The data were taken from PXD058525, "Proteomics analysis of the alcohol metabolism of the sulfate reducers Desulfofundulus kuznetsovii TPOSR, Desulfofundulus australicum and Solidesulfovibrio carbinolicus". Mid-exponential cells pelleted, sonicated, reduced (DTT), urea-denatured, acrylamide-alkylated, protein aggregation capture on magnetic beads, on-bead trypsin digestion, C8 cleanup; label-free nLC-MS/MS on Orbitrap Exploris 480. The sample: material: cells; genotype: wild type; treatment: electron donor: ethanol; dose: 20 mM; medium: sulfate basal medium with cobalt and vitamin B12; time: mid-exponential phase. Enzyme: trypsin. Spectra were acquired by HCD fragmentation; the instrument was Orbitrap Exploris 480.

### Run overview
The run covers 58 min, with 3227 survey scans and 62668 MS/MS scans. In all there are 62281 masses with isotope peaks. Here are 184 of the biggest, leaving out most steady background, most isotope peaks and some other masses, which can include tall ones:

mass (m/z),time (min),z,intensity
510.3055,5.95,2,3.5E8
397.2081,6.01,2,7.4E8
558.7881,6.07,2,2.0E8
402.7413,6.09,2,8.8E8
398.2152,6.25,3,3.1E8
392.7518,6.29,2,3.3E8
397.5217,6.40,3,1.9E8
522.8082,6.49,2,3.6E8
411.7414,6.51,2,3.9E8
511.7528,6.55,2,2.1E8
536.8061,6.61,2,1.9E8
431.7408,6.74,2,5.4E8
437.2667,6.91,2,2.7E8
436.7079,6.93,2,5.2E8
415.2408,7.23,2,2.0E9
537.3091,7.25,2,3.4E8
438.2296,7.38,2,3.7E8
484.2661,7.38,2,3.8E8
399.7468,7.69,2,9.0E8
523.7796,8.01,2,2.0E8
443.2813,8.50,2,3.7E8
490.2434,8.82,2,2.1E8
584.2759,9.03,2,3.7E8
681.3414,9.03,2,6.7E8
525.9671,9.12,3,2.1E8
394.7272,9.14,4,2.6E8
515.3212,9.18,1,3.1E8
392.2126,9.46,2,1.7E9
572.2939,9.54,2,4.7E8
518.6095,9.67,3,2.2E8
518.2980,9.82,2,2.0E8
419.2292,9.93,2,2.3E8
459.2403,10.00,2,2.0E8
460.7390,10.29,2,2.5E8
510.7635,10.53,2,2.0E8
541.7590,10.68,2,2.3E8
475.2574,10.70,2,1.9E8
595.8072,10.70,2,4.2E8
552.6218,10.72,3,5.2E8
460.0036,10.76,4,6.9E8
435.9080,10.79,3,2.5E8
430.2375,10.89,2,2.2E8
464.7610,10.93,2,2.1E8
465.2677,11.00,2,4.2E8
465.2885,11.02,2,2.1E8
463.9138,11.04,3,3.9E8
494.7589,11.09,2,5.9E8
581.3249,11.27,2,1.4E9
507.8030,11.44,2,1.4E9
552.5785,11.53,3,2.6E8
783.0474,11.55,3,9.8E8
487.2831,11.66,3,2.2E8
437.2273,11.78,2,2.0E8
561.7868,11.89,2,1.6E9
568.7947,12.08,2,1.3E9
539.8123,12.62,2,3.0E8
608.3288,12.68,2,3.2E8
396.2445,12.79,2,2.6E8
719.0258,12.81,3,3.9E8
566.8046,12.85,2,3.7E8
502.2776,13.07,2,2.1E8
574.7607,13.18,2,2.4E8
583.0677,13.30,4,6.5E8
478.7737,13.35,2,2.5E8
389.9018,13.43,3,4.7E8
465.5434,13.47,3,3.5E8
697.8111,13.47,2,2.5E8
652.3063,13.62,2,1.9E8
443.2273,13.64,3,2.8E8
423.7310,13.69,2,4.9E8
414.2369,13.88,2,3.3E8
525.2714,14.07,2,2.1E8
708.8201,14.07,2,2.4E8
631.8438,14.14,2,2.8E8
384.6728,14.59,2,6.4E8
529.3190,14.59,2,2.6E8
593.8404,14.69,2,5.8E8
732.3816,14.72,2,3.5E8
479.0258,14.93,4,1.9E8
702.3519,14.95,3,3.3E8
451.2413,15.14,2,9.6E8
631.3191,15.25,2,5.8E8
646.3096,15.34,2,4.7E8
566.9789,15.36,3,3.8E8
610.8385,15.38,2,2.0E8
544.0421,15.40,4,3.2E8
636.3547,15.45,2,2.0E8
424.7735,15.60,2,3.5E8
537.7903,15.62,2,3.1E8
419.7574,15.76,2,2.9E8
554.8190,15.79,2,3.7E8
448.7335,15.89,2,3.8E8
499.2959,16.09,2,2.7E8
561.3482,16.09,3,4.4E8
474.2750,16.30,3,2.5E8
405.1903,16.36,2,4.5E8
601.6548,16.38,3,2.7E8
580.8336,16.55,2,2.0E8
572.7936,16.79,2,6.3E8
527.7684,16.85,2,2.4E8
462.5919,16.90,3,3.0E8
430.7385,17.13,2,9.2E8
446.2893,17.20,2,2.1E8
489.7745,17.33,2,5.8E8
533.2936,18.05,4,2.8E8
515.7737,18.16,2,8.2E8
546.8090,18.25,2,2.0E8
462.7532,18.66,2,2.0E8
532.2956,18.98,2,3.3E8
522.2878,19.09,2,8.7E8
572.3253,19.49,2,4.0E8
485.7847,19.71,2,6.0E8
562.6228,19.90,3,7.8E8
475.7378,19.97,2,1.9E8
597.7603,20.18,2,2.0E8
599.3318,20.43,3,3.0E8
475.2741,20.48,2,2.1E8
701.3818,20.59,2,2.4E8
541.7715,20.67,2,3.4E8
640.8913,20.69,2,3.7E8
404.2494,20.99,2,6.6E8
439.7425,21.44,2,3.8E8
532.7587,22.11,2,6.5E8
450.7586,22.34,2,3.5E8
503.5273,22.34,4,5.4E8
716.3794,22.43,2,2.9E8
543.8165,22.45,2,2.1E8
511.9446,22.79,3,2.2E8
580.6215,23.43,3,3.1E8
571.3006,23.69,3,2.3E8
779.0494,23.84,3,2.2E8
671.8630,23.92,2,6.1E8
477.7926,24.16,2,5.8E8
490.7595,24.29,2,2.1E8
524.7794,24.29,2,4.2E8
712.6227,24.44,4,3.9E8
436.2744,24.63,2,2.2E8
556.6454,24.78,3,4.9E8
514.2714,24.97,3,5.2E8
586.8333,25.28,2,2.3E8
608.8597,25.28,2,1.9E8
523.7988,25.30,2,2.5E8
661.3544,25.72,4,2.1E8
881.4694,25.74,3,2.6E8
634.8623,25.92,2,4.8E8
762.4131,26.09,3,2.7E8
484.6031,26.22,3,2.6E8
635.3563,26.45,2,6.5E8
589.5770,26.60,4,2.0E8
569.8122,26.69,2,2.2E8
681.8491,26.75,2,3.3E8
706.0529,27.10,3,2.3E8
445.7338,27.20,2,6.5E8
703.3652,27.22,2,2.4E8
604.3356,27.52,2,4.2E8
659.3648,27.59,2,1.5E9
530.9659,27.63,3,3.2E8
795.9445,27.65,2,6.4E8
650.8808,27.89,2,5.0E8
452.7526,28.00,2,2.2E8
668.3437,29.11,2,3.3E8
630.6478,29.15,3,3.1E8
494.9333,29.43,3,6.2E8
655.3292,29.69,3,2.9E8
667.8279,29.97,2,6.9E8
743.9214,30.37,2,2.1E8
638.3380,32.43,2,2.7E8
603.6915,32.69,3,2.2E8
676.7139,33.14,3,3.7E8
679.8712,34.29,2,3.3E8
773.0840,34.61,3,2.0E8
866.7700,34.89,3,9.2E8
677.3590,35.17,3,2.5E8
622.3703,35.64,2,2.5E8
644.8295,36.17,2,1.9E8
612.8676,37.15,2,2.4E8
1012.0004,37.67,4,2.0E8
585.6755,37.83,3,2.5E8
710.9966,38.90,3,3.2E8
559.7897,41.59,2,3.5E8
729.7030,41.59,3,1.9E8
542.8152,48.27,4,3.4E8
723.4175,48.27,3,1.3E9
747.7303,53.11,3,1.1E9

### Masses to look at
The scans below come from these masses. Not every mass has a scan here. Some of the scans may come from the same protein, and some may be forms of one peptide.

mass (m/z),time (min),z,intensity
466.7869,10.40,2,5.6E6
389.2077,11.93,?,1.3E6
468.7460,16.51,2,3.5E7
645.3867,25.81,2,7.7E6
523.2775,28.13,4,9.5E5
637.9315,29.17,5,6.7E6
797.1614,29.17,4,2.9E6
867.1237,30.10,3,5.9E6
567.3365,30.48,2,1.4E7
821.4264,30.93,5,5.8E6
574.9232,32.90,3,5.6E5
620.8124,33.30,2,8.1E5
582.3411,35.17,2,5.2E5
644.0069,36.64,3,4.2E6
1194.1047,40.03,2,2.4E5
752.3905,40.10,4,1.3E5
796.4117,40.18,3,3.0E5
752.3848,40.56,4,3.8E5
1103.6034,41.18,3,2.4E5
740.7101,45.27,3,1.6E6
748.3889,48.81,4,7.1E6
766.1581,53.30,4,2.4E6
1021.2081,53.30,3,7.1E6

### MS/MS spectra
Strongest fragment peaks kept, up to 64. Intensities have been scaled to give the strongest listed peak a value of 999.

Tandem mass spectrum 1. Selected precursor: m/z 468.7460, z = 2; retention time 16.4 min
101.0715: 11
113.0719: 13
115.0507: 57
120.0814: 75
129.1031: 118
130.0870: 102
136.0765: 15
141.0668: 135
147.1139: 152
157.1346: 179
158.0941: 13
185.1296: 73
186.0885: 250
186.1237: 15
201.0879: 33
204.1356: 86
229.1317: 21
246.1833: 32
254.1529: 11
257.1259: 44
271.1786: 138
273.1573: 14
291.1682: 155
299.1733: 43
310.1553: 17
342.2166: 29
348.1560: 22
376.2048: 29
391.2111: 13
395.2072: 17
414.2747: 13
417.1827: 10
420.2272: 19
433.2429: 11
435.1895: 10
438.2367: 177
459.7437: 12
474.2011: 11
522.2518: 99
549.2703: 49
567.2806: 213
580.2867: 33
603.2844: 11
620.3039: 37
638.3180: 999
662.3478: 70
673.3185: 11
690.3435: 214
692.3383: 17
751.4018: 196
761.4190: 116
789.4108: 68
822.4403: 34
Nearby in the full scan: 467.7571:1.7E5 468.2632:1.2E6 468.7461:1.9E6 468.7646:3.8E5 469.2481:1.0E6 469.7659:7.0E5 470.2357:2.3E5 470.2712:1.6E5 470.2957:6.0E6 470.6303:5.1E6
Plausible peptides:
* GGAIAEFSGK (firm)
From: Glutamine synthetase type III (C3Y92_15645, A0A4P6HNE3, Solidesulfovibrio carbinolicus)
Identified fragments:
- 147.1139: y1
- 204.1356: y2
- 291.1682: y3
- 438.2367: y4
- 567.2806: y5
- 638.3180: y6
- 751.4018: y7
- 376.2048: y7++
- 822.4403: y8
- 115.0507: b2
- 186.0885: b3
- 299.1733: b4
- 129.1031: y1-H2O
- 130.0870: y1-NH3
- 186.1237: y2-H2O
- 273.1573: y3-H2O
- 420.2272: y4-H2O
- 549.2703: y5-H2O
- 620.3039: y6-H2O
- 158.0941: a3
- 271.1786: a4
- 459.7437: parent-H2O++
- 157.1346: int(AI-CO)
- 185.1296: int(AI)
- 201.0879: int(AE)
- 348.1560: int(AEF)
- 435.1895: int(AEFS)
- 120.0814: F immonium

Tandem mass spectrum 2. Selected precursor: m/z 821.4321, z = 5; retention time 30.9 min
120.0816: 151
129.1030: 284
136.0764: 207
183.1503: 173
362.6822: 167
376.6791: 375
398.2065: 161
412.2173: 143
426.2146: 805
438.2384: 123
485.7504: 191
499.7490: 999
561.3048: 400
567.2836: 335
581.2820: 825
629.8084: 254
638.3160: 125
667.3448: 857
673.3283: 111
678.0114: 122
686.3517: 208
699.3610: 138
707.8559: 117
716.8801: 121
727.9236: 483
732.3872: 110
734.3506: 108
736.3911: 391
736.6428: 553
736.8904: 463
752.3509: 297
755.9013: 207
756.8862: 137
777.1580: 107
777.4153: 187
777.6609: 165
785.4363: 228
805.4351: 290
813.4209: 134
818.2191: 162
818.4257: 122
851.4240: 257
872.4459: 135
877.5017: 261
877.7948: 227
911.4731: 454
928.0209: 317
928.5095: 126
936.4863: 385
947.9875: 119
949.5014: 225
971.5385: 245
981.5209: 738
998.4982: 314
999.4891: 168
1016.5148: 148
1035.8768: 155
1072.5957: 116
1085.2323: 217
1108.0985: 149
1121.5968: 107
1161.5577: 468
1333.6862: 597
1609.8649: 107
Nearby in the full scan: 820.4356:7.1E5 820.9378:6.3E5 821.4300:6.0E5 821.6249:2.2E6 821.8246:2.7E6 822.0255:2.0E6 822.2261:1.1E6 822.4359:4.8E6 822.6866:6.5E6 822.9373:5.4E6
Against scan 1, the neutral mass is about 3166.65 Da heavier. Shared peaks include that scan's y4, y5 and y6.
Plausible peptides:
* GATHFTHVFYPLTGLTAEKHDSFLVPDGKGGAIAEFSGK (good)
From: Glutamine synthetase type III (C3Y92_15645, A0A4P6HNE3, Solidesulfovibrio carbinolicus)
Identified fragments:
- 438.2384: y4
- 567.2836: y5
- 638.3160: y6
- 936.4863: y10
- 1121.5968: y12
- 561.3048: y12++
- 1333.6862: y14
- 667.3448: y14++
- 716.8801: y15++
- 947.9875: y19++
- 1016.5148: y20++
- 678.0114: y20+++
- 877.7948: y26+++
- 911.4731: y27+++
- 981.5209: y29+++
- 1035.8768: y30+++
- 752.3509: b7
- 376.6791: b7++
- 851.4240: b8
- 426.2146: b8++
- 998.4982: b9
- 499.7490: b9++
- 1161.5577: b10
- 581.2820: b10++
- 629.8084: b11++
- 686.3517: b12++
- 872.4459: b16++
- 129.1030: y1-H2O
- 398.2065: int(PDGK)
- 120.0816: F immonium
- 136.0764: Y immonium

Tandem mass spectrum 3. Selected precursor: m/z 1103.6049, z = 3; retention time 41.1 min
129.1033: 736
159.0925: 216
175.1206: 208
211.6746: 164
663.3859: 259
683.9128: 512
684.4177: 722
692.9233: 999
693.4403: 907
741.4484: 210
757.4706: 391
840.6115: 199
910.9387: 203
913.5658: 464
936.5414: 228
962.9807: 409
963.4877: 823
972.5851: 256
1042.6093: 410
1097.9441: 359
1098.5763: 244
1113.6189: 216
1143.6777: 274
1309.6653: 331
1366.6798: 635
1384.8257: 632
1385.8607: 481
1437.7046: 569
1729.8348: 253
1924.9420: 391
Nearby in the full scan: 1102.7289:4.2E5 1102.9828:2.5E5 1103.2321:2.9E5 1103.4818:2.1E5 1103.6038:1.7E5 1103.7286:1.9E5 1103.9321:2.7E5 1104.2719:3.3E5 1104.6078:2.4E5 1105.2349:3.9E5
Plausible peptides:
* RVLQLFGVETKLPVGSFAGPEQEYFLIDR (good)
From: Glutamine synthetase type III (C3Y92_15645, A0A4P6HNE3, Solidesulfovibrio carbinolicus)
Identified fragments:
- 175.1206: y1
- 663.3859: y5
- 1309.6653: y10
- 1366.6798: y11
- 1437.7046: y12
- 1924.9420: y17
- 962.9807: y17++
- 757.4706: b6
- 913.5658: b8
- 1042.6093: b9
- 1384.8257: b12
- 692.9233: b12++
- 741.4484: b13++
- 936.5414: b17++
- 1113.6189: b21++
- 683.9128: b12-H2O++
- 684.4177: b12-NH3++
- 963.4877: y17++ M+1

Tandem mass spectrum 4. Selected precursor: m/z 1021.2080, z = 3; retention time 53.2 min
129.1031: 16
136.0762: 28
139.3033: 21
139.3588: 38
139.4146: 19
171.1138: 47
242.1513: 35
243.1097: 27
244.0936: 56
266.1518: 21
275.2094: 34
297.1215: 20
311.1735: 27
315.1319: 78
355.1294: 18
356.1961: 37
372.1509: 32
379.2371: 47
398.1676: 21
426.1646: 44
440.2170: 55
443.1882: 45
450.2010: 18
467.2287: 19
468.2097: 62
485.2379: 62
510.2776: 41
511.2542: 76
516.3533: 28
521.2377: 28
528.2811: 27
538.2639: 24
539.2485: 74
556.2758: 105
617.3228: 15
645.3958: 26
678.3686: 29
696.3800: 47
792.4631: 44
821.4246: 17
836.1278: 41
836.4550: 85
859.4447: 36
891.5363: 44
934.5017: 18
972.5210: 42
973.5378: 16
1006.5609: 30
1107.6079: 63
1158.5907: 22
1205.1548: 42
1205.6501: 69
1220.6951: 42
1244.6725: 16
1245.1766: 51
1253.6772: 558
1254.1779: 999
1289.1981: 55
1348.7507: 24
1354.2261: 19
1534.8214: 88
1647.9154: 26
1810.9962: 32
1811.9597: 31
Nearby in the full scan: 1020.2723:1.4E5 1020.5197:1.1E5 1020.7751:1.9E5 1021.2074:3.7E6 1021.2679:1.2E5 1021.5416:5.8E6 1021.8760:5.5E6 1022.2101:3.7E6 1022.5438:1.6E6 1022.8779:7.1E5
Plausible peptides:
* LGANEAPPAIMSVYLGEQLTDVFEQIKK (firm)
From: Glutamine synthetase type III (C3Y92_15645, A0A4P6HNE3, Solidesulfovibrio carbinolicus)
Identified fragments:
- 275.2094: y2
- 516.3533: y4
- 645.3958: y5
- 792.4631: y6
- 891.5363: y7
- 1006.5609: y8
- 1107.6079: y9
- 1220.6951: y10
- 1348.7507: y11
- 1534.8214: y13
- 1647.9154: y14
- 1205.1548: y21++
- 1253.6772: y22++
- 1289.1981: y23++
- 171.1138: b2
- 242.1513: b3
- 356.1961: b4
- 485.2379: b5
- 556.2758: b6
- 821.4246: b9
- 934.5017: b10
- 129.1031: y1-H2O
- 1244.6725: y22-H2O++
- 467.2287: b5-H2O
- 468.2097: b5-NH3
- 538.2639: b6-H2O
- 539.2485: b6-NH3
- 528.2811: a6
- 243.1097: int(GAN)
- 244.0936: int(NE)
- 266.1518: int(APP)
- 297.1215: int(ANE-H2O)
- 315.1319: int(ANE)
- 372.1509: int(GANE)
- 379.2371: int(PPAI)
- 510.2776: int(PPAIM)
- 136.0762: Y immonium
- 1205.6501: y21++ M+1
- 1254.1779: y22++ M+1

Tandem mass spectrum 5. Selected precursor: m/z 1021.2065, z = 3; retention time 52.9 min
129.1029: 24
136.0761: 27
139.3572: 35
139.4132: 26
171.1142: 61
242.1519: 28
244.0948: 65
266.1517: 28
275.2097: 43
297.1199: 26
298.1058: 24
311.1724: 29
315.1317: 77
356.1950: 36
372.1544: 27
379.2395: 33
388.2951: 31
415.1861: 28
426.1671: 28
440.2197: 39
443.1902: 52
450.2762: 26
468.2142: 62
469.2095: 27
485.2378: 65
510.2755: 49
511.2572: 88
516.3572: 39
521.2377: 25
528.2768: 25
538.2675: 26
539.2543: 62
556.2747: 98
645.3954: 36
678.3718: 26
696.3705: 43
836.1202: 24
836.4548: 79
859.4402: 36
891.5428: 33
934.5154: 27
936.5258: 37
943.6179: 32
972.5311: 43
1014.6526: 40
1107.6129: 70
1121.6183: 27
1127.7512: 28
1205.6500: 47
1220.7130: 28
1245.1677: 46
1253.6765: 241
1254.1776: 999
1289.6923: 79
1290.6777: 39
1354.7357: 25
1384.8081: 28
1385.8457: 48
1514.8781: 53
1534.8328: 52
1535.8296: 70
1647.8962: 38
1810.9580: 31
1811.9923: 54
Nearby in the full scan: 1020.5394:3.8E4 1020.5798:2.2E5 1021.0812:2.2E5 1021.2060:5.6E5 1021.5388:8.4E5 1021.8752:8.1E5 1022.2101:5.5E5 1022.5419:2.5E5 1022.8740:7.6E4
Same precursor as scan 4 and at about the same time. The peaks in common include scan 4's y4, y5, y7, y9, y10, y13, y14 and y22++.
Plausible peptides:
* LGANEAPPAIMSVYLGEQLTDVFEQIKK (firm)
From: Glutamine synthetase type III (C3Y92_15645, A0A4P6HNE3, Solidesulfovibrio carbinolicus)
Identified fragments:
- 275.2097: y2
- 388.2951: y3
- 516.3572: y4
- 645.3954: y5
- 891.5428: y7
- 1107.6129: y9
- 1220.7130: y10
- 1534.8328: y13
- 1647.8962: y14
- 1810.9580: y15
- 1253.6765: y22++
- 171.1142: b2
- 242.1519: b3
- 356.1950: b4
- 485.2378: b5
- 556.2747: b6
- 934.5154: b10
- 129.1029: y1-H2O
- 1245.1677: y22-NH3++
- 468.2142: b5-NH3
- 538.2675: b6-H2O
- 539.2543: b6-NH3
- 266.1517: int(APP)
- 297.1199: int(ANE-H2O)
- 315.1317: int(ANE)
- 372.1544: int(GANE)
- 379.2395: int(PPAI)
- 510.2755: int(PPAIM)
- 136.0761: Y immonium
- 1535.8296: y13 M+1

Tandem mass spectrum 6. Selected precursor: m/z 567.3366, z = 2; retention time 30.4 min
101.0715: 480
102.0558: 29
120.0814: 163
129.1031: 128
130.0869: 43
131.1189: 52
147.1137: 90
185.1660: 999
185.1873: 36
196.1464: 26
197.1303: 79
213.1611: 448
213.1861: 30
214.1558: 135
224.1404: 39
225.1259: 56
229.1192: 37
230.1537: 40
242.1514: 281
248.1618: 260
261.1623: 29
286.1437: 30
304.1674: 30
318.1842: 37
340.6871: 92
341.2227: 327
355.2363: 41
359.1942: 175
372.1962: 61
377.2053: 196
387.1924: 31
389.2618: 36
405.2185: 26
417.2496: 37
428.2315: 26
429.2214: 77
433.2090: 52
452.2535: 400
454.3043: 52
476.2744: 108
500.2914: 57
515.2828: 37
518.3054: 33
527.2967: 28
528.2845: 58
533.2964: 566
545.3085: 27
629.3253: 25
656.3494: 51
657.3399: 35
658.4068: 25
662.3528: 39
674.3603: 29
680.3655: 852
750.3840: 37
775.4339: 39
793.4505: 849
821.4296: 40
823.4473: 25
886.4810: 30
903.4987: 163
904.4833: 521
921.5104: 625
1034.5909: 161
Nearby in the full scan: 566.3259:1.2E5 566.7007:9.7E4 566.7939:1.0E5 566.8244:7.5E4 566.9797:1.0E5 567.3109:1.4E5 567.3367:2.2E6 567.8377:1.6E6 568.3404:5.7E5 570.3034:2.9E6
Plausible peptides:
* VLQLFGVETK (firm)
From: Glutamine synthetase type III (C3Y92_15645, A0A4P6HNE3, Solidesulfovibrio carbinolicus)
Identified fragments:
- 147.1137: y1
- 248.1618: y2
- 377.2053: y3
- 476.2744: y4
- 533.2964: y5
- 680.3655: y6
- 340.6871: y6++
- 793.4505: y7
- 921.5104: y8
- 1034.5909: y9
- 213.1611: b2
- 341.2227: b3
- 454.3043: b4
- 129.1031: y1-H2O
- 130.0869: y1-NH3
- 230.1537: y2-H2O
- 359.1942: y3-H2O
- 515.2828: y5-H2O
- 662.3528: y6-H2O
- 775.4339: y7-H2O
- 903.4987: y8-H2O
- 904.4833: y8-NH3
- 452.2535: y8-H2O++
- 185.1660: a2
- 214.1558: int(LQ-CO)
- 229.1192: int(VE)
- 242.1514: int(LQ)
- 261.1623: int(LF)
- 286.1437: int(GVE)
- 304.1674: int(FGV)
- 318.1842: int(LFG)
- 355.2363: int(LQL)
- 387.1924: int(GVET)
- 417.2496: int(LFGV)
- 433.2090: int(FGVE)
- 101.0715: Q immonium
- 102.0558: E immonium
- 120.0814: F immonium

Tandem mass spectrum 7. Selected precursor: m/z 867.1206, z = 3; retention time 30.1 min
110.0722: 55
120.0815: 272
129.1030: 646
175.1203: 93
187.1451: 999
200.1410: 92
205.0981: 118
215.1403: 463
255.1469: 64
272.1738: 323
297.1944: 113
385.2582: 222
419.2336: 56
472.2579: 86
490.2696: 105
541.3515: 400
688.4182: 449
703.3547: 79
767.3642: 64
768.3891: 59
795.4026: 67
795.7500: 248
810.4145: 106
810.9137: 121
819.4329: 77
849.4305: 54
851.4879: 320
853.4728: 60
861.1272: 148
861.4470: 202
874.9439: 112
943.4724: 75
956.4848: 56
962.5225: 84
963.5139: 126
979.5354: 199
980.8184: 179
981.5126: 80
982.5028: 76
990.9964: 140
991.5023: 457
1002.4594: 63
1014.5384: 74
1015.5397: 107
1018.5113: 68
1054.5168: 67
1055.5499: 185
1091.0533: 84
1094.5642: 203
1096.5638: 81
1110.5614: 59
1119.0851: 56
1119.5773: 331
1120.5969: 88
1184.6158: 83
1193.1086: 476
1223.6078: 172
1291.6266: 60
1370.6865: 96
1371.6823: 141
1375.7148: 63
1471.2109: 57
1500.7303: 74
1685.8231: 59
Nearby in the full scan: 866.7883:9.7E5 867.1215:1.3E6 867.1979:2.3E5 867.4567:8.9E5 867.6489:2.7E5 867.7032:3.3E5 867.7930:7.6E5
Plausible peptides:
* TLFGAKPAKGQ(deam)EFEDQYFGVIPR (good)
From: Glutamine synthetase type III (C3Y92_15645, A0A4P6HNE3, Solidesulfovibrio carbinolicus)
Identified fragments:
- 175.1203: y1
- 272.1738: y2
- 385.2582: y3
- 541.3515: y5
- 688.4182: y6
- 851.4879: y7
- 979.5354: y8
- 1094.5642: y9
- 1223.6078: y10
- 1370.6865: y11
- 1685.8231: y14
- 991.5023: y17++
- 1055.5499: y18++
- 1091.0533: y19++
- 1119.5773: y20++
- 1193.1086: y21++
- 215.1403: b2
- 419.2336: b4
- 490.2696: b5
- 810.9137: b15++
- 874.9439: b16++
- 956.4848: b17++
- 255.1469: y2-NH3
- 962.5225: y8-NH3
- 982.5028: y17-H2O++
- 1110.5614: y20-H2O++
- 1184.6158: y21-NH3++
- 472.2579: b5-H2O
- 187.1451: a2
- 861.1272: parent-H2O+++
- 861.4470: parent-NH3+++
- 200.1410: int(AK)
- 205.0981: int(FG)
- 297.1944: int(AKP)
- 120.0815: F immonium
- 1371.6823: y11 M+1

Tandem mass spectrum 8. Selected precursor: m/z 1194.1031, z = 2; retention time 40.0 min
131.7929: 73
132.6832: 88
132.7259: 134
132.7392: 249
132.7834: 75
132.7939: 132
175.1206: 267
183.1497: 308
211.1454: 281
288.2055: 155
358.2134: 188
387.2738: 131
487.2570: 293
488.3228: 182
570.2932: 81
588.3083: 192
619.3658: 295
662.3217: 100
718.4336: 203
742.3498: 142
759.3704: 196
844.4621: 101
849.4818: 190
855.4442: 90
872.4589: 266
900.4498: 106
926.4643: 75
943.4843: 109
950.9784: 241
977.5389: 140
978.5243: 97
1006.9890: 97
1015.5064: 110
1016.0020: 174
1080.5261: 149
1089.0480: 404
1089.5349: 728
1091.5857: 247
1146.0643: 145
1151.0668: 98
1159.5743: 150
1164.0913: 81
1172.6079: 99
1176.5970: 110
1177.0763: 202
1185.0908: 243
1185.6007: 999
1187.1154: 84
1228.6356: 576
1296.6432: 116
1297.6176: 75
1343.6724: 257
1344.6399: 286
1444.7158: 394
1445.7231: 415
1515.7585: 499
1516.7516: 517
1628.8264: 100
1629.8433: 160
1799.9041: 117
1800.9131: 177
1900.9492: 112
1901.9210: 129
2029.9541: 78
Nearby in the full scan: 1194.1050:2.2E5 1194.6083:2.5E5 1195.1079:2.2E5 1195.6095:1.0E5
Plausible peptides:
* PIFETGNLATDHNQMVMTVLR (firm)
From: Glutamine synthetase type III (C3Y92_15645, A0A4P6HNE3, Solidesulfovibrio carbinolicus)
Identified fragments:
- 175.1206: y1
- 288.2055: y2
- 387.2738: y3
- 488.3228: y4
- 619.3658: y5
- 718.4336: y6
- 849.4818: y7
- 977.5389: y8
- 1091.5857: y9
- 1228.6356: y10
- 1343.6724: y11
- 1444.7158: y12
- 1515.7585: y13
- 1628.8264: y14
- 1799.9041: y16
- 900.4498: y16++
- 1900.9492: y17
- 950.9784: y17++
- 1015.5064: y18++
- 1089.0480: y19++
- 211.1454: b2
- 358.2134: b3
- 487.2570: b4
- 588.3083: b5
- 759.3704: b7
- 872.4589: b8
- 943.4843: b9
- 1159.5743: b11
- 1296.6432: b12
- 1006.9890: y18-NH3++
- 1080.5261: y19-NH3++
- 570.2932: b5-H2O
- 742.3498: b7-NH3
- 855.4442: b8-NH3
- 926.4643: b9-NH3
- 183.1497: a2
- 844.4621: a8
- 1185.0908: parent-H2O++
- 1185.6007: parent-NH3++
- 1016.0020: y18++ M+1
- 1445.7231: y12 M+1
- 1516.7516: y13 M+1
- 1629.8433: y14 M+1
- 1800.9131: y16 M+1

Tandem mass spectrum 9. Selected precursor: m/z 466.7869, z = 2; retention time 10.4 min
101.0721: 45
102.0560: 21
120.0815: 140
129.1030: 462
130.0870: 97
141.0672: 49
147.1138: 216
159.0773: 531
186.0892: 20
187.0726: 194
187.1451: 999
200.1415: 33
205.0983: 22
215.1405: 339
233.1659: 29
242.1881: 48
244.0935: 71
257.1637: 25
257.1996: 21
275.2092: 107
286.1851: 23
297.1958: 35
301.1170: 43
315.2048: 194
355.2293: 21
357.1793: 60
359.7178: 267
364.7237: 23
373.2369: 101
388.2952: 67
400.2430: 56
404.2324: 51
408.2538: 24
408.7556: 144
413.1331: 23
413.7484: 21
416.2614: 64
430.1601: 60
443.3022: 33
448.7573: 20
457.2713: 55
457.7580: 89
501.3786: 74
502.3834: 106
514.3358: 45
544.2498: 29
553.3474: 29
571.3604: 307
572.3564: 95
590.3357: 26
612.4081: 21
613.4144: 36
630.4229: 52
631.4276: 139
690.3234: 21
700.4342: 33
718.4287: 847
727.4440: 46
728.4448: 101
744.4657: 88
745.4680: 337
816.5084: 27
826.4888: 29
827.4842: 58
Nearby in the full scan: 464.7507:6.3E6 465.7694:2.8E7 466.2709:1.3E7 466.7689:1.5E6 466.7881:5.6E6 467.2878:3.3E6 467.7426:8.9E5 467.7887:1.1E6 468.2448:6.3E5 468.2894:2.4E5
Relative to scan 7, the neutral mass is about 1666.78 Da lighter. Recurring here: scan 7's b2. Shifted by that mass, divided by the ion's charge: scan 7's y20++ to 286.1851 (y6++ here), y21++ to 359.7178 (y7++ here).
Plausible peptides:
* TLFGAKPAK (firm)
From: Glutamine synthetase type III (C3Y92_15645, A0A4P6HNE3, Solidesulfovibrio carbinolicus)
Identified fragments:
- 147.1138: y1
- 315.2048: y3
- 443.3022: y4
- 514.3358: y5
- 571.3604: y6
- 286.1851: y6++
- 718.4287: y7
- 359.7178: y7++
- 416.2614: y8++
- 215.1405: b2
- 129.1030: y1-H2O
- 130.0870: y1-NH3
- 200.1415: y2-H2O
- 297.1958: y3-H2O
- 187.1451: a2
- 205.0983: int(FG)
- 257.1637: int(GAK)
- 404.2324: int(FGAK)
- 120.0815: F immonium
Probably co-isolated: DANELLKK (2+), giving b2 187.0726, y2 275.2092, b3 301.1170, y3 388.2952, b4 430.1601, y4 501.3786, y5 630.4229, y6 744.4657

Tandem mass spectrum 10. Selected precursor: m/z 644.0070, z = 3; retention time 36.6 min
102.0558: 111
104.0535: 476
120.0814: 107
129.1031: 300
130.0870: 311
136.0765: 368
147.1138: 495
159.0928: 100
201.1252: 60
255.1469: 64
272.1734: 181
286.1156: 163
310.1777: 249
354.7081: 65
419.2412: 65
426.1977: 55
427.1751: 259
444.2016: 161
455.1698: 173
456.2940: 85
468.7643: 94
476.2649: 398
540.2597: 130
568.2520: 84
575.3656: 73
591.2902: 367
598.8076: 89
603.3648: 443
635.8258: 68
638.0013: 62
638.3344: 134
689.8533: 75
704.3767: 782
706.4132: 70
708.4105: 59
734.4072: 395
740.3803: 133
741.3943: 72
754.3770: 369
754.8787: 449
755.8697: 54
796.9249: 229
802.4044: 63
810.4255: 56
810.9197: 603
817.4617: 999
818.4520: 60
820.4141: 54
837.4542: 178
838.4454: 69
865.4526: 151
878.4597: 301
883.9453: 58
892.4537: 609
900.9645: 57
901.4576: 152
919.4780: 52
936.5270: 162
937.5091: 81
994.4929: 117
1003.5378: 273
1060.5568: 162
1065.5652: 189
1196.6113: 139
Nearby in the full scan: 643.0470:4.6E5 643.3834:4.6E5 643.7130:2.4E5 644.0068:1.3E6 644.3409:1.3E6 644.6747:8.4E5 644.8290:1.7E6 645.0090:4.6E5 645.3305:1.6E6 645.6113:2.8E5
Plausible peptides:
* RVLSFMMEVERELYK (firm)
From: Glutamine synthetase type III (C3Y92_15645, A0A4P6HNE3, Solidesulfovibrio carbinolicus)
Identified fragments:
- 147.1138: y1
- 310.1777: y2
- 708.4105: y5
- 354.7081: y5++
- 837.4542: y6
- 936.5270: y7
- 468.7643: y7++
- 1065.5652: y8
- 1196.6113: y9
- 598.8076: y9++
- 456.2940: b4
- 603.3648: b5
- 734.4072: b6
- 865.4526: b7
- 994.4929: b8
- 689.8533: b11++
- 754.3770: b12++
- 810.9197: b13++
- 892.4537: b14++
- 129.1031: y1-H2O
- 130.0870: y1-NH3
- 878.4597: y14-H2O++
- 802.4044: b13-NH3++
- 883.9453: b14-NH3++
- 706.4132: a6
- 638.0013: parent-H2O+++
- 638.3344: parent-NH3+++
- 201.1252: int(LS)
- 102.0558: E immonium
- 104.0535: M immonium
- 120.0814: F immonium
- 136.0765: Y immonium
- 754.8787: b12++ M+1
Probably co-isolated: GGNGWLLDGFPR (2+), giving y2 272.1734, b4 286.1156, y3 419.2412, y4 476.2649, y5 591.2902, y6 704.3767, y7 817.4617, y8 1003.5378

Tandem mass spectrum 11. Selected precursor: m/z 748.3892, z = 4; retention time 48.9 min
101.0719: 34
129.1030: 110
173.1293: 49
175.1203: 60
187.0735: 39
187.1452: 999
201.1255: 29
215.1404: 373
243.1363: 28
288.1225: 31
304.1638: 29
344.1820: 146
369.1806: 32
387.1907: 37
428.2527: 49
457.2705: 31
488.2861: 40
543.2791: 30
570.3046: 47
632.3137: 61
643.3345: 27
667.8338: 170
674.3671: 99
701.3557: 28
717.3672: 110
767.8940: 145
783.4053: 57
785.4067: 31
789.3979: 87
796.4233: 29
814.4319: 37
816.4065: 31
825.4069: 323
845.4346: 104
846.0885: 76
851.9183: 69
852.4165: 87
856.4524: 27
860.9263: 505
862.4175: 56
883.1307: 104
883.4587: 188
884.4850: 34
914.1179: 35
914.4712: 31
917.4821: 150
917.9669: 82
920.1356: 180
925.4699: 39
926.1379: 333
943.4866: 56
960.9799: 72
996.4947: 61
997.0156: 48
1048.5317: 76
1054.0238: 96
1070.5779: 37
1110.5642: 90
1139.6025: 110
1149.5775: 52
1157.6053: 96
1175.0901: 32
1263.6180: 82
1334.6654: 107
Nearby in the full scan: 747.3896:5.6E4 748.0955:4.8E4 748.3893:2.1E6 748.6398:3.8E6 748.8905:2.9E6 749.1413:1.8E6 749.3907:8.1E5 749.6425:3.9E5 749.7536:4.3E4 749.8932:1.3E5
Plausible peptides:
* TIELGEKLDASIADTVANTMKDWAIER (firm)
From: Glutamine synthetase type III (C3Y92_15645, A0A4P6HNE3, Solidesulfovibrio carbinolicus)
Identified fragments:
- 175.1203: y1
- 304.1638: y2
- 488.2861: y4
- 674.3671: y5
- 789.3979: y6
- 917.4821: y7
- 1048.5317: y8
- 1149.5775: y9
- 1263.6180: y10
- 632.3137: y10++
- 1334.6654: y11
- 667.8338: y11++
- 717.3672: y12++
- 767.8940: y13++
- 825.4069: y14++
- 860.9263: y15++
- 960.9799: y17++
- 996.4947: y18++
- 1054.0238: y19++
- 1110.5642: y20++
- 783.4053: y21+++
- 845.4346: y23+++
- 883.1307: y24+++
- 926.1379: y25+++
- 215.1404: b2
- 344.1820: b3
- 457.2705: b4
- 643.3345: b6
- 1070.5779: b10
- 1157.6053: b11
- 816.4065: y14-H2O++
- 851.9183: y15-H2O++
- 852.4165: y15-NH3++
- 1139.6025: b11-H2O
- 570.3046: b11-H2O++
- 187.1452: a2
- 173.1293: int(SI-CO)
- 187.0735: int(GE)
- 201.1255: int(SI)
- 243.1363: int(IE)
- 288.1225: int(ADT)
- 387.1907: int(LDAS)
- 428.2527: int(LGEK)
- 883.4587: y24+++ M+1

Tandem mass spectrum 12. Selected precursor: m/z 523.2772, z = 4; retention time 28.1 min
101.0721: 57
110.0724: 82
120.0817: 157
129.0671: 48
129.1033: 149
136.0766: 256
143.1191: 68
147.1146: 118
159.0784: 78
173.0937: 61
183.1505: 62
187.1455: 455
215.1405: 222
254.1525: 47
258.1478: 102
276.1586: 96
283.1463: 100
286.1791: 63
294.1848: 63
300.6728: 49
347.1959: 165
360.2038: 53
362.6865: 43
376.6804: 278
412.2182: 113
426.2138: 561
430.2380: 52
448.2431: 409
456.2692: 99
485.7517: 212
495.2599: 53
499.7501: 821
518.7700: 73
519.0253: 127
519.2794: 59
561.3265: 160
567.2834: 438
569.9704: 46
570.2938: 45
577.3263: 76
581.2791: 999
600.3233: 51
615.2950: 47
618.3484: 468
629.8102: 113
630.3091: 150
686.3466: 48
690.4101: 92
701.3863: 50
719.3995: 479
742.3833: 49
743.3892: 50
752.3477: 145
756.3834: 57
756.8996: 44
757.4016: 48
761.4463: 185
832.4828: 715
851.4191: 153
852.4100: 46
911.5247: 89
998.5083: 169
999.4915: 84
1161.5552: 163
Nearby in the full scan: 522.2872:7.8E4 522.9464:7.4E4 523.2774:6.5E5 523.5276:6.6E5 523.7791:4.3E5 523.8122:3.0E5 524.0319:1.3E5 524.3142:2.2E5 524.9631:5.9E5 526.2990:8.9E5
Relative to scan 2, the neutral mass is about 2013.04 Da lighter. Shared peaks include that scan's b8, b8++, b9, b9++, b10, b10++, b11++ and b12++.
Plausible peptides:
* GATHFTHVFYPLTGLTAEK (firm)
From: Glutamine synthetase type III (C3Y92_15645, A0A4P6HNE3, Solidesulfovibrio carbinolicus)
Identified fragments:
- 147.1146: y1
- 276.1586: y2
- 347.1959: y3
- 448.2431: y4
- 561.3265: y5
- 618.3484: y6
- 719.3995: y7
- 360.2038: y7++
- 832.4828: y8
- 129.0671: b2
- 615.2950: b6
- 752.3477: b7
- 376.6804: b7++
- 851.4191: b8
- 426.2138: b8++
- 998.5083: b9
- 499.7501: b9++
- 1161.5552: b10
- 581.2791: b10++
- 629.8102: b11++
- 686.3466: b12++
- 129.1033: y1-H2O
- 258.1478: y2-H2O
- 430.2380: y4-H2O
- 300.6728: y6-H2O++
- 701.3863: y7-H2O
- 911.5247: y9-H2O
- 456.2692: y9-H2O++
- 756.3834: b14-H2O++
- 101.0721: a2
- 518.7700: parent-H2O++++
- 519.0253: parent-NH3++++
- 159.0784: int(TG)
- 173.0937: int(AT)
- 187.1455: int(LT-CO)
- 215.1405: int(LT)
- 286.1791: int(LTA)
- 110.0724: H immonium
- 120.0817: F immonium
- 136.0766: Y immonium
- 519.2794: parent-NH3++++ M+1
- 630.3091: b11++ M+1

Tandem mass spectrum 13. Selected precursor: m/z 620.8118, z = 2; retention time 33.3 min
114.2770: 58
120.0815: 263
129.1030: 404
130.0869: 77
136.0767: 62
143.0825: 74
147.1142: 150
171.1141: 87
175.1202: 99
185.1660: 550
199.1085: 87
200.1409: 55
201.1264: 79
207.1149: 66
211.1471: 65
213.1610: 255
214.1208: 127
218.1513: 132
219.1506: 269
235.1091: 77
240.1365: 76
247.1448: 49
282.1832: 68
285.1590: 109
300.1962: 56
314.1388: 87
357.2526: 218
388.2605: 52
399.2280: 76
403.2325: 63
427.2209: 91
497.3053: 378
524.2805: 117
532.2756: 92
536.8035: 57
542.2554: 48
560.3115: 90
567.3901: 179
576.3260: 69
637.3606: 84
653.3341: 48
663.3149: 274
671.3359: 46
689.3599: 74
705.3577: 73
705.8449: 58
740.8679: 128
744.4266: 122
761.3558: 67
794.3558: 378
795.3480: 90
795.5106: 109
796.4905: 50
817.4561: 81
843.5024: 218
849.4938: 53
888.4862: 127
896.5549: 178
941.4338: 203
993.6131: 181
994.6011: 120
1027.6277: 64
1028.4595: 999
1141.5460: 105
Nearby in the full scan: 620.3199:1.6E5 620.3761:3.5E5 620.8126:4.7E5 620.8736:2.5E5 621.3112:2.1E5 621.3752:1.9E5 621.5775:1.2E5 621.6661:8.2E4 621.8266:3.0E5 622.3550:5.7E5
Plausible peptides:
* VLSFMMEVER (firm)
From: Glutamine synthetase type III (C3Y92_15645, A0A4P6HNE3, Solidesulfovibrio carbinolicus)
Identified fragments:
- 175.1202: y1
- 403.2325: y3
- 532.2756: y4
- 663.3149: y5
- 794.3558: y6
- 941.4338: y7
- 1028.4595: y8
- 1141.5460: y9
- 213.1610: b2
- 300.1962: b3
- 282.1832: b3-H2O
- 185.1660: a2
- 120.0815: F immonium

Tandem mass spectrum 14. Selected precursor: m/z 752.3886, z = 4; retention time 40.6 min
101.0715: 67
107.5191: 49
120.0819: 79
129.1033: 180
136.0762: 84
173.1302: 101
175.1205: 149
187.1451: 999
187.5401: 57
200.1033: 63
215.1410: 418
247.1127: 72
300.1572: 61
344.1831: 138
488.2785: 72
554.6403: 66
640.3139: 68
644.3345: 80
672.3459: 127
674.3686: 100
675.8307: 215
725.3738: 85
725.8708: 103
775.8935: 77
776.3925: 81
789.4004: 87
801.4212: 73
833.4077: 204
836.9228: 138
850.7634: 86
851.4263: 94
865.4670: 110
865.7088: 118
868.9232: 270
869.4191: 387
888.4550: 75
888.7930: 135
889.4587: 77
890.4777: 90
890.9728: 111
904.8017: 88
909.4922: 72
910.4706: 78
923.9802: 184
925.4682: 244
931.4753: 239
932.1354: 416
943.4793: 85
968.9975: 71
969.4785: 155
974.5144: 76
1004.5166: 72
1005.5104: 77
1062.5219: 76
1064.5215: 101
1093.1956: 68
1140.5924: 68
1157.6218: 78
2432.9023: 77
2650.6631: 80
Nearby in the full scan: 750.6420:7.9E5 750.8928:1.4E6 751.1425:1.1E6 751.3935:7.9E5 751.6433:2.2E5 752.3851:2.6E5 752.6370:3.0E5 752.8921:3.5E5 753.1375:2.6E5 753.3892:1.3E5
Relative to scan 11, this peptide measures about 16.00 Da heavier. Recurring here: scan 11's b2, b3, b11, y1, y4, y5 and y6. Shifted by that mass, divided by the ion's charge: scan 11's y8 to 1064.5215, y10++ to 640.3139, y11++ to 675.8307, y12++ to 725.3738, y13++ to 775.8935.
Plausible peptides:
* TIELGEKLDASIADTVANTM(ox)KDWAIER (firm)
From: Glutamine synthetase type III (C3Y92_15645, A0A4P6HNE3, Solidesulfovibrio carbinolicus)
Identified fragments:
- 175.1205: y1
- 488.2785: y4
- 674.3686: y5
- 789.4004: y6
- 1064.5215: y8
- 640.3139: y10++
- 675.8307: y11++
- 725.3738: y12++
- 775.8935: y13++
- 833.4077: y14++
- 868.9232: y15++
- 925.4682: y16++
- 968.9975: y17++
- 1004.5166: y18++
- 850.7634: y23+++
- 888.4550: y24+++
- 931.4753: y25+++
- 215.1410: b2
- 344.1831: b3
- 1157.6218: b11
- 836.9228: y15-CH4SO++
- 1140.5924: b11-NH3
- 187.1451: a2
- 300.1572: int(ELG)
- 725.8708: y12++ M+1
- 776.3925: y13++ M+1
- 869.4191: y15++ M+1
- 888.7930: y24+++ M+1

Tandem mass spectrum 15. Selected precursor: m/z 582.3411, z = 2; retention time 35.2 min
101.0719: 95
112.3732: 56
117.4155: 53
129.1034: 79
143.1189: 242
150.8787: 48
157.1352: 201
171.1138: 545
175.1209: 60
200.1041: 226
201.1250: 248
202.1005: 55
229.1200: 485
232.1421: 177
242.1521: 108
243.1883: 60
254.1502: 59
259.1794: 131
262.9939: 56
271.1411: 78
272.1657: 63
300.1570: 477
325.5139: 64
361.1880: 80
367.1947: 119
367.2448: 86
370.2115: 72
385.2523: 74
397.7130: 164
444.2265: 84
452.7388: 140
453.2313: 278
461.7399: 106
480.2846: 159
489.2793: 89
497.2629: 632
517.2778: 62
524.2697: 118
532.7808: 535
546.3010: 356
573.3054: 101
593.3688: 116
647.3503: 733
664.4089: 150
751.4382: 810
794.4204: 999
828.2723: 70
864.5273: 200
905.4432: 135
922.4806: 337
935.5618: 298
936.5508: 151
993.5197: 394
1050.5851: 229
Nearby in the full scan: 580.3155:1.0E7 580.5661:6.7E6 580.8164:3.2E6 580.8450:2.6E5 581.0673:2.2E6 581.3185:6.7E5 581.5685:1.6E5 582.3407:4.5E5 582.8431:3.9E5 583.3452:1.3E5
Plausible peptides:
* LDAISAIIGYK (firm)
From: Glutamine synthetase type III (C3Y92_15645, A0A4P6HNE3, Solidesulfovibrio carbinolicus)
Identified fragments:
- 480.2846: y4
- 593.3688: y5
- 664.4089: y6
- 751.4382: y7
- 864.5273: y8
- 935.5618: y9
- 1050.5851: y10
- 229.1200: b2
- 300.1570: b3
- 129.1034: y1-H2O
- 201.1250: a2
- 272.1657: a3

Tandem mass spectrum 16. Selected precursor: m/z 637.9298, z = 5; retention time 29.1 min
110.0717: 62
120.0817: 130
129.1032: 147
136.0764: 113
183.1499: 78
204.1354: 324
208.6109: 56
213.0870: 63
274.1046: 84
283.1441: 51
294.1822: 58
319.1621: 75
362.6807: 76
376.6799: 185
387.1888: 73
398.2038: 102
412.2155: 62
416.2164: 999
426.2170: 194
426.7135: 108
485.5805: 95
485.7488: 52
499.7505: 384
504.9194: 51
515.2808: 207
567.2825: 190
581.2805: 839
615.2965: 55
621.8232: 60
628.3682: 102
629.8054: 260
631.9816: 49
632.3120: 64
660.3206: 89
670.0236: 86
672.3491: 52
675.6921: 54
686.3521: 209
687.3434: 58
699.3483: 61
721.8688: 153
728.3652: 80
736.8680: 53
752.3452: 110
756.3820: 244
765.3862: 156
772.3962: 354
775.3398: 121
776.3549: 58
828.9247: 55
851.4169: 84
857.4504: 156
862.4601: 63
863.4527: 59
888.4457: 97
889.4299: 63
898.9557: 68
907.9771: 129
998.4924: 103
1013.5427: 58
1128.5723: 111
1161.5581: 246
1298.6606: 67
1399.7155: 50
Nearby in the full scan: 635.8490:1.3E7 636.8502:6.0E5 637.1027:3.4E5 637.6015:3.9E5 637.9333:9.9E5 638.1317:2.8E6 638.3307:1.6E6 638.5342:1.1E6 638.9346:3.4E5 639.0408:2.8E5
Against scan 2, the neutral mass is about 917.51 Da lighter. The peaks in common include that scan's b8, b8++, b9, b9++, b10, b10++, b11++ and b12++. Moved by the same mass, divided by the ion's charge: scan 2's y29+++ to 675.6921 (y19+++ here).
Plausible peptides:
* GATHFTHVFYPLTGLTAEKHDSFLVPDGK (firm)
From: Glutamine synthetase type III (C3Y92_15645, A0A4P6HNE3, Solidesulfovibrio carbinolicus)
Identified fragments:
- 204.1354: y2
- 319.1621: y3
- 416.2164: y4
- 208.6109: y4++
- 515.2808: y5
- 628.3682: y6
- 862.4601: y8
- 621.8232: y11++
- 721.8688: y13++
- 772.3962: y14++
- 828.9247: y15++
- 857.4504: y16++
- 675.6921: y19+++
- 615.2965: b6
- 752.3452: b7
- 376.6799: b7++
- 851.4169: b8
- 426.2170: b8++
- 998.4924: b9
- 499.7505: b9++
- 1161.5581: b10
- 581.2805: b10++
- 629.8054: b11++
- 686.3521: b12++
- 736.8680: b13++
- 765.3862: b14++
- 907.9771: b17++
- 129.1032: y1-H2O
- 398.2038: y4-H2O
- 756.3820: b14-H2O++
- 863.4527: b16-H2O++
- 898.9557: b17-H2O++
- 213.0870: int(PD)
- 110.0717: H immonium
- 120.0817: F immonium
- 136.0764: Y immonium

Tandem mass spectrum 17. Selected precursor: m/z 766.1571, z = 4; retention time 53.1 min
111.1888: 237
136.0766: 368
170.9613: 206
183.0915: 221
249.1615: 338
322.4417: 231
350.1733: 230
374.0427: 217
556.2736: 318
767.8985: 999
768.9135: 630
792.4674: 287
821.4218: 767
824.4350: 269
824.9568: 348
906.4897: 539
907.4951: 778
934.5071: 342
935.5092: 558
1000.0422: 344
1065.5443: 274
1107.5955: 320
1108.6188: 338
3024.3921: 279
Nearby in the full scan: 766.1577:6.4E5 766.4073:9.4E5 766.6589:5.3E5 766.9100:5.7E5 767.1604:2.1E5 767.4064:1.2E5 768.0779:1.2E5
The same neutral mass as scan 5, in a different charge state and at about the same time. Shared peaks include that scan's b6, b10 and y9.
Plausible peptides:
* LGANEAPPAIMSVYLGEQLTDVFEQIKK (good)
From: Glutamine synthetase type III (C3Y92_15645, A0A4P6HNE3, Solidesulfovibrio carbinolicus)
Identified fragments:
- 792.4674: y6
- 1107.5955: y9
- 767.8985: y13++
- 824.4350: y14++
- 556.2736: b6
- 821.4218: b9
- 934.5071: b10
- 1065.5443: b11
- 350.1733: int(SVY)
- 136.0766: Y immonium

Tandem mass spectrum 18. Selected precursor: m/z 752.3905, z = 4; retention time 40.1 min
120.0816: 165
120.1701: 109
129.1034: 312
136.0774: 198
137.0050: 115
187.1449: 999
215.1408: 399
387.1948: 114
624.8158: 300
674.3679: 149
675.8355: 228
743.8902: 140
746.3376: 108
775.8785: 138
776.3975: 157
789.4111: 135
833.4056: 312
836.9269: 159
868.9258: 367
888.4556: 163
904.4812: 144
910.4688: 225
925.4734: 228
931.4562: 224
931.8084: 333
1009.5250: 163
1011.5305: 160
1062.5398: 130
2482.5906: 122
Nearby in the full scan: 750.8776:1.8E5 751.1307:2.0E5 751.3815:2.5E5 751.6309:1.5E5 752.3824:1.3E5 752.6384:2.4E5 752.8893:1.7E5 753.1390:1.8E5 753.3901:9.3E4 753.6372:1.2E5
The same precursor as scan 14 and at about the same time. The peaks in common include scan 14's b2, y5, y11++, y14++, y15++, y16++ and y24+++.
Plausible peptides:
* TIELGEKLDASIADTVANTM(ox)KDWAIER (good)
From: Glutamine synthetase type III (C3Y92_15645, A0A4P6HNE3, Solidesulfovibrio carbinolicus)
Identified fragments:
- 674.3679: y5
- 675.8355: y11++
- 833.4056: y14++
- 868.9258: y15++
- 925.4734: y16++
- 888.4556: y24+++
- 215.1408: b2
- 836.9269: y15-CH4SO++
- 187.1449: a2

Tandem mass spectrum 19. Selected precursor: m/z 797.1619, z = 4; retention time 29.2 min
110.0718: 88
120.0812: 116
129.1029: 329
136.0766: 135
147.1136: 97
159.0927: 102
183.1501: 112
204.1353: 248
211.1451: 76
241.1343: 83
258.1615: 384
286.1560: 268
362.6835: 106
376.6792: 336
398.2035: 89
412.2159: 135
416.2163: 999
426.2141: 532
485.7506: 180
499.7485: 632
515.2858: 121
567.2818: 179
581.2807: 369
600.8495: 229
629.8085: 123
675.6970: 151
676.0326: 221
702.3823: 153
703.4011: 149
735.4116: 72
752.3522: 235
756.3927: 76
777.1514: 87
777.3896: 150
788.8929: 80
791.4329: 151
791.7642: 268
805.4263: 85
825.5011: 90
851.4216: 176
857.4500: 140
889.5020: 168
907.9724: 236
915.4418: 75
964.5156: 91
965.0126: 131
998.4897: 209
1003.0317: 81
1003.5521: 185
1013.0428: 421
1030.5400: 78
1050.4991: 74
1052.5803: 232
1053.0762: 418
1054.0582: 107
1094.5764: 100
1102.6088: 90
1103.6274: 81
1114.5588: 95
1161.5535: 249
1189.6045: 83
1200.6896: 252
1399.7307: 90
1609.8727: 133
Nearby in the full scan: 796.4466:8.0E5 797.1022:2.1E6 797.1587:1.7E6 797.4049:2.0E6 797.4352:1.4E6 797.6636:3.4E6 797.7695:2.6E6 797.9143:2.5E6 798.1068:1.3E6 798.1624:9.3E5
The same neutral mass as scan 16, at another charge and at about the same time. Shared peaks include scan 16's b10++, b11++, b17++, y2, y4, y5, y16++ and y19+++.
Plausible peptides:
* GATHFTHVFYPLTGLTAEKHDSFLVPDGK (good)
From: Glutamine synthetase type III (C3Y92_15645, A0A4P6HNE3, Solidesulfovibrio carbinolicus)
Identified fragments:
- 147.1136: y1
- 204.1353: y2
- 416.2163: y4
- 515.2858: y5
- 1114.5588: y10
- 857.4500: y16++
- 964.5156: y18++
- 1013.0428: y19++
- 675.6970: y19+++
- 1094.5764: y20++
- 752.3522: b7
- 376.6792: b7++
- 851.4216: b8
- 426.2141: b8++
- 998.4897: b9
- 499.7485: b9++
- 1161.5535: b10
- 581.2807: b10++
- 629.8085: b11++
- 907.9724: b17++
- 129.1029: y1-H2O
- 398.2035: y4-H2O
- 183.1501: int(PL-CO)
- 211.1451: int(PL)
- 110.0718: H immonium
- 120.0812: F immonium
- 136.0766: Y immonium
- 676.0326: y19+++ M+1
- 965.0126: y18++ M+1
Probably co-isolated: DFKPTLSVTAAELAK (2+), giving b6 702.3823, y7 703.4011, y9 889.5020, y12 1200.6896

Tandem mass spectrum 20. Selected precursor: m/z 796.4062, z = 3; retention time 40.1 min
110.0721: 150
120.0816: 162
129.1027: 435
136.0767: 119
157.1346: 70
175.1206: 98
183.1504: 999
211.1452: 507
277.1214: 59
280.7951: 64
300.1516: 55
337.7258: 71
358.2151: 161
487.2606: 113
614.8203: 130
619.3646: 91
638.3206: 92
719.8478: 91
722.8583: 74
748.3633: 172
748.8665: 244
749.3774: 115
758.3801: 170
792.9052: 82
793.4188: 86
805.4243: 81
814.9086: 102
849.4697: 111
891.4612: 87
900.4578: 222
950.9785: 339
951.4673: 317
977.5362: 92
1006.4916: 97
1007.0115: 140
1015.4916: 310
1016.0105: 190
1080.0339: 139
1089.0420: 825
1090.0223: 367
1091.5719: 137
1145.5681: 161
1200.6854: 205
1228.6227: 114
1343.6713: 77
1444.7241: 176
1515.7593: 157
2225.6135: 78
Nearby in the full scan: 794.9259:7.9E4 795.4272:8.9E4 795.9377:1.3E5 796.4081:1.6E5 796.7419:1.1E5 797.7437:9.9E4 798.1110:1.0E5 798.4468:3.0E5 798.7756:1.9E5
The same neutral mass as scan 8, at another charge and at about the same time. Recurring here: scan 8's y10, y11, y12, y13, y16++, y17++, y18++ and y19++.
Plausible peptides:
* PIFETGNLATDHNQMVMTVLR (firm)
From: Glutamine synthetase type III (C3Y92_15645, A0A4P6HNE3, Solidesulfovibrio carbinolicus)
Identified fragments:
- 175.1206: y1
- 619.3646: y5
- 849.4697: y7
- 977.5362: y8
- 1091.5719: y9
- 1228.6227: y10
- 614.8203: y10++
- 1343.6713: y11
- 1444.7241: y12
- 722.8583: y12++
- 1515.7593: y13
- 758.3801: y13++
- 814.9086: y14++
- 900.4578: y16++
- 950.9785: y17++
- 1015.4916: y18++
- 1089.0420: y19++
- 1145.5681: y20++
- 211.1452: b2
- 358.2151: b3
- 487.2606: b4
- 749.3774: y13-H2O++
- 891.4612: y16-H2O++
- 1006.4916: y18-H2O++
- 1080.0339: y19-H2O++
- 183.1504: a2
- 277.1214: int(FE)
- 110.0721: H immonium
- 120.0816: F immonium

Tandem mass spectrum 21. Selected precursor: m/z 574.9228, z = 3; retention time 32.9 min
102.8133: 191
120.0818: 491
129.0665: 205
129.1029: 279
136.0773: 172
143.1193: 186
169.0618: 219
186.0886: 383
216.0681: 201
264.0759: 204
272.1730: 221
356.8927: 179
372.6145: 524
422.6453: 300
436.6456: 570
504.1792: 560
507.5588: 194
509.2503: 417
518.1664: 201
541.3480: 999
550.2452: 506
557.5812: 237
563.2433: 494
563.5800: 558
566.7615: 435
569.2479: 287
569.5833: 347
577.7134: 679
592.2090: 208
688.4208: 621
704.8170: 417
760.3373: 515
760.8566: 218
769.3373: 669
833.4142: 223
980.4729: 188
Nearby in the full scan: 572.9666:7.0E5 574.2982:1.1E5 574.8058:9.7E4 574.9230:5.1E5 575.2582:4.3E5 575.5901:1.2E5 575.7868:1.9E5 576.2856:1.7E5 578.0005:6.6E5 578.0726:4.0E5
Plausible peptides:
* GQEFEDQYFGVIPR + a calcium ion in place of two protons (+37.947 Da) (site open) (tentative)
From: Glutamine synthetase type III (C3Y92_15645, A0A4P6HNE3, Solidesulfovibrio carbinolicus), if the peptide is right
Identified fragments:
- 272.1730: y2
- 541.3480: y5
- 688.4208: y6
- 566.7615: y9++
- 704.8170: y11++
- 769.3373: y12++
- 186.0886: b2
- 760.3373: y12-H2O++
- 169.0618: b2-NH3
- 569.2479: parent-NH3+++
- 120.0818: F immonium
- 136.0773: Y immonium
- 569.5833: parent-NH3+++ M+1

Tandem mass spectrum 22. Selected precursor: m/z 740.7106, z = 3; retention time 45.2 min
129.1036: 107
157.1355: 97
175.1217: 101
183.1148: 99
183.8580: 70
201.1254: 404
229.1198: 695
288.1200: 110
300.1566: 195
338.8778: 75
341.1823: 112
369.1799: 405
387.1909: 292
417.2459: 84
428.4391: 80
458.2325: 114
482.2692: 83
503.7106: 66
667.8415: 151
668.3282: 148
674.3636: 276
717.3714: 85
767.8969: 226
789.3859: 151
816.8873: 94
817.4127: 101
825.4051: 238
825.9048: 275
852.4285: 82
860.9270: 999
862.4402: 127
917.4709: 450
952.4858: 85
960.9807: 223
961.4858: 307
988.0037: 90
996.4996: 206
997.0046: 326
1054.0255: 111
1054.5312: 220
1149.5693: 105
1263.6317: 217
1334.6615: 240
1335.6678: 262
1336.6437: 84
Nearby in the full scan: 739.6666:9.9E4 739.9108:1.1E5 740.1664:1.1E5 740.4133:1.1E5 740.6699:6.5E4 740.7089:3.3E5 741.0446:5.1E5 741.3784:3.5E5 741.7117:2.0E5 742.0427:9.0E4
Compared with scan 11, the neutral mass is about 770.42 Da lighter. Shared peaks include that scan's y11++, y12++, y13++, y14++, y15++, y17++, y18++ and y19++. Moved by the same mass: that scan's b10 to 300.1566 (b3 here), b11 to 387.1909 (b4 here).
Plausible peptides:
* LDASIADTVANTMKDWAIER (firm)
From: Glutamine synthetase type III (C3Y92_15645, A0A4P6HNE3, Solidesulfovibrio carbinolicus)
Identified fragments:
- 175.1217: y1
- 417.2459: y3
- 674.3636: y5
- 789.3859: y6
- 917.4709: y7
- 1149.5693: y9
- 1263.6317: y10
- 1334.6615: y11
- 667.8415: y11++
- 717.3714: y12++
- 767.8969: y13++
- 825.4051: y14++
- 860.9270: y15++
- 960.9807: y17++
- 996.4996: y18++
- 1054.0255: y19++
- 229.1198: b2
- 300.1566: b3
- 387.1909: b4
- 816.8873: y14-NH3++
- 852.4285: y15-NH3++
- 952.4858: y17-NH3++
- 988.0037: y18-NH3++
- 369.1799: b4-H2O
- 482.2692: b5-H2O
- 668.3282: b7-H2O
- 1054.5312: b11-NH3
- 201.1254: a2
- 288.1200: int(ADT)
- 825.9048: y14++ M+1
- 961.4858: y17++ M+1
- 997.0046: y18++ M+1
- 1335.6678: y11 M+1

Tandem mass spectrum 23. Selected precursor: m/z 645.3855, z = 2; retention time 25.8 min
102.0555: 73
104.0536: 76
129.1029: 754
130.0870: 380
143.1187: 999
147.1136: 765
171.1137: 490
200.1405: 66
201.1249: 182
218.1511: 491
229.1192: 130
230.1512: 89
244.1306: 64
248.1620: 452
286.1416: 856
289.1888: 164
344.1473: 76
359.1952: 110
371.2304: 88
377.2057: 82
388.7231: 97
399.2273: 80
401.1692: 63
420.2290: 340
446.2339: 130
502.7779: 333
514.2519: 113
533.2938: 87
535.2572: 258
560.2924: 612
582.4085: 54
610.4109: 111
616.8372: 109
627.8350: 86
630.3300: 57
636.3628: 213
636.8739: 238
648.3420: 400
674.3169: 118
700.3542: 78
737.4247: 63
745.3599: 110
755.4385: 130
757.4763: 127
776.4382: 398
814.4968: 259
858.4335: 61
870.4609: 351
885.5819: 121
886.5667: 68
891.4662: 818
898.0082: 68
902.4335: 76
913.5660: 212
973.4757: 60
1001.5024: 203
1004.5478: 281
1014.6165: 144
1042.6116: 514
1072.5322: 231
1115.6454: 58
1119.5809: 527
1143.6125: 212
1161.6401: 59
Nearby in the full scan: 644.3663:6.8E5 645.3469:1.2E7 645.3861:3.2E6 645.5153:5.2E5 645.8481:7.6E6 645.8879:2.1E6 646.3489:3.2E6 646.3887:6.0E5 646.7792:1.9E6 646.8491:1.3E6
Relative to scan 6, this peptide measures about 156.10 Da heavier. Recurring here: scan 6's y1, y2, y3 and y5. Shifted by that mass: scan 6's b4 to 610.4109 (b5 here).
Plausible peptides:
* RVLQLFGVETK (firm)
From: Glutamine synthetase type III (C3Y92_15645, A0A4P6HNE3, Solidesulfovibrio carbinolicus)
Identified fragments:
- 147.1136: y1
- 248.1620: y2
- 377.2057: y3
- 533.2938: y5
- 610.4109: b5
- 757.4763: b6
- 814.4968: b7
- 913.5660: b8
- 1042.6116: b9
- 129.1029: y1-H2O
- 130.0870: y1-NH3
- 230.1512: y2-H2O
- 359.1952: y3-H2O
- 1115.6454: y10-H2O
- 582.4085: a5
- 1014.6165: a9
- 636.8739: parent-NH3++
- 102.0555: E immonium
Probably co-isolated: GLDLDKLDMAAK (2+), giving b2 171.1137, y2 218.1511, b3 286.1416, y3 289.1888, b4 399.2273, y4 420.2290, b5 514.2519, y5 535.2572, y6 648.3420, b7 755.4385, y7 776.4382, b8 870.4609, y8 891.4662, b9 1001.5024, y9 1004.5478, y10 1119.5809

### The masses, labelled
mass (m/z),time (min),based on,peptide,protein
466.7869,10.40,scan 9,TLFGAKPAK,Glutamine synthetase type III (A0A4P6HNE3)
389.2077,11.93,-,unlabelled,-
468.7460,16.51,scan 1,GGAIAEFSGK,Glutamine synthetase type III (A0A4P6HNE3)
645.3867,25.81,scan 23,RVLQLFGVETK,Glutamine synthetase type III (A0A4P6HNE3)
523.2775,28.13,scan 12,GATHFTHVFYPLTGLTAEK,Glutamine synthetase type III (A0A4P6HNE3)
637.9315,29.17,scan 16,GATHFTHVFYPLTGLTAEKHDSFLVPDGK,Glutamine synthetase type III (A0A4P6HNE3)
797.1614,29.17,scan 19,GATHFTHVFYPLTGLTAEKHDSFLVPDGK,Glutamine synthetase type III (A0A4P6HNE3)
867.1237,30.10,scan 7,TLFGAKPAKGQ(deam)EFEDQYFGVIPR,Glutamine synthetase type III (A0A4P6HNE3)
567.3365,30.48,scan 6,VLQLFGVETK,Glutamine synthetase type III (A0A4P6HNE3)
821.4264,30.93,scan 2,GATHFTHVFYPLTGLTAEKHDSFLVPDGKGGAIAEFSGK,Glutamine synthetase type III (A0A4P6HNE3)
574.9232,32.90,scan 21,GQEFEDQYFGVIPR + a calcium ion in place of two protons (+37.947 Da) (site open) (only a guess),"Glutamine synthetase type III (A0A4P6HNE3), if the peptide is right"
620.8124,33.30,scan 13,VLSFMMEVER,Glutamine synthetase type III (A0A4P6HNE3)
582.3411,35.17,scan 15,LDAISAIIGYK,Glutamine synthetase type III (A0A4P6HNE3)
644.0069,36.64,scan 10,RVLSFMMEVERELYK,Glutamine synthetase type III (A0A4P6HNE3)
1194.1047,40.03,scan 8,PIFETGNLATDHNQMVMTVLR,Glutamine synthetase type III (A0A4P6HNE3)
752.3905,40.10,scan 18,TIELGEKLDASIADTVANTM(ox)KDWAIER,Glutamine synthetase type III (A0A4P6HNE3)
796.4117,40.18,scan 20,PIFETGNLATDHNQMVMTVLR,Glutamine synthetase type III (A0A4P6HNE3)
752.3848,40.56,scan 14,TIELGEKLDASIADTVANTM(ox)KDWAIER,Glutamine synthetase type III (A0A4P6HNE3)
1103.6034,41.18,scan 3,RVLQLFGVETKLPVGSFAGPEQEYFLIDR,Glutamine synthetase type III (A0A4P6HNE3)
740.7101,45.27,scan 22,LDASIADTVANTMKDWAIER,Glutamine synthetase type III (A0A4P6HNE3)
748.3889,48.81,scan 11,TIELGEKLDASIADTVANTMKDWAIER,Glutamine synthetase type III (A0A4P6HNE3)
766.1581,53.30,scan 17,LGANEAPPAIMSVYLGEQLTDVFEQIKK,Glutamine synthetase type III (A0A4P6HNE3)
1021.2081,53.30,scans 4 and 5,LGANEAPPAIMSVYLGEQLTDVFEQIKK,Glutamine synthetase type III (A0A4P6HNE3)

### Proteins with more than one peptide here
- Scans 1, 2, 3, 4, 5, 6, 7, 8, 9, 10, 11, 12, 13, 14, 15, 16, 17, 18, 19, 20, 22 and 23: 16 peptides of Glutamine synthetase type III (C3Y92_15645, A0A4P6HNE3, Solidesulfovibrio carbinolicus). These scans cover residues 8-18, 60-125, 204-232, 247-284, 305-325 and 408-435 of its 726 residues. Scan 21 may belong here too.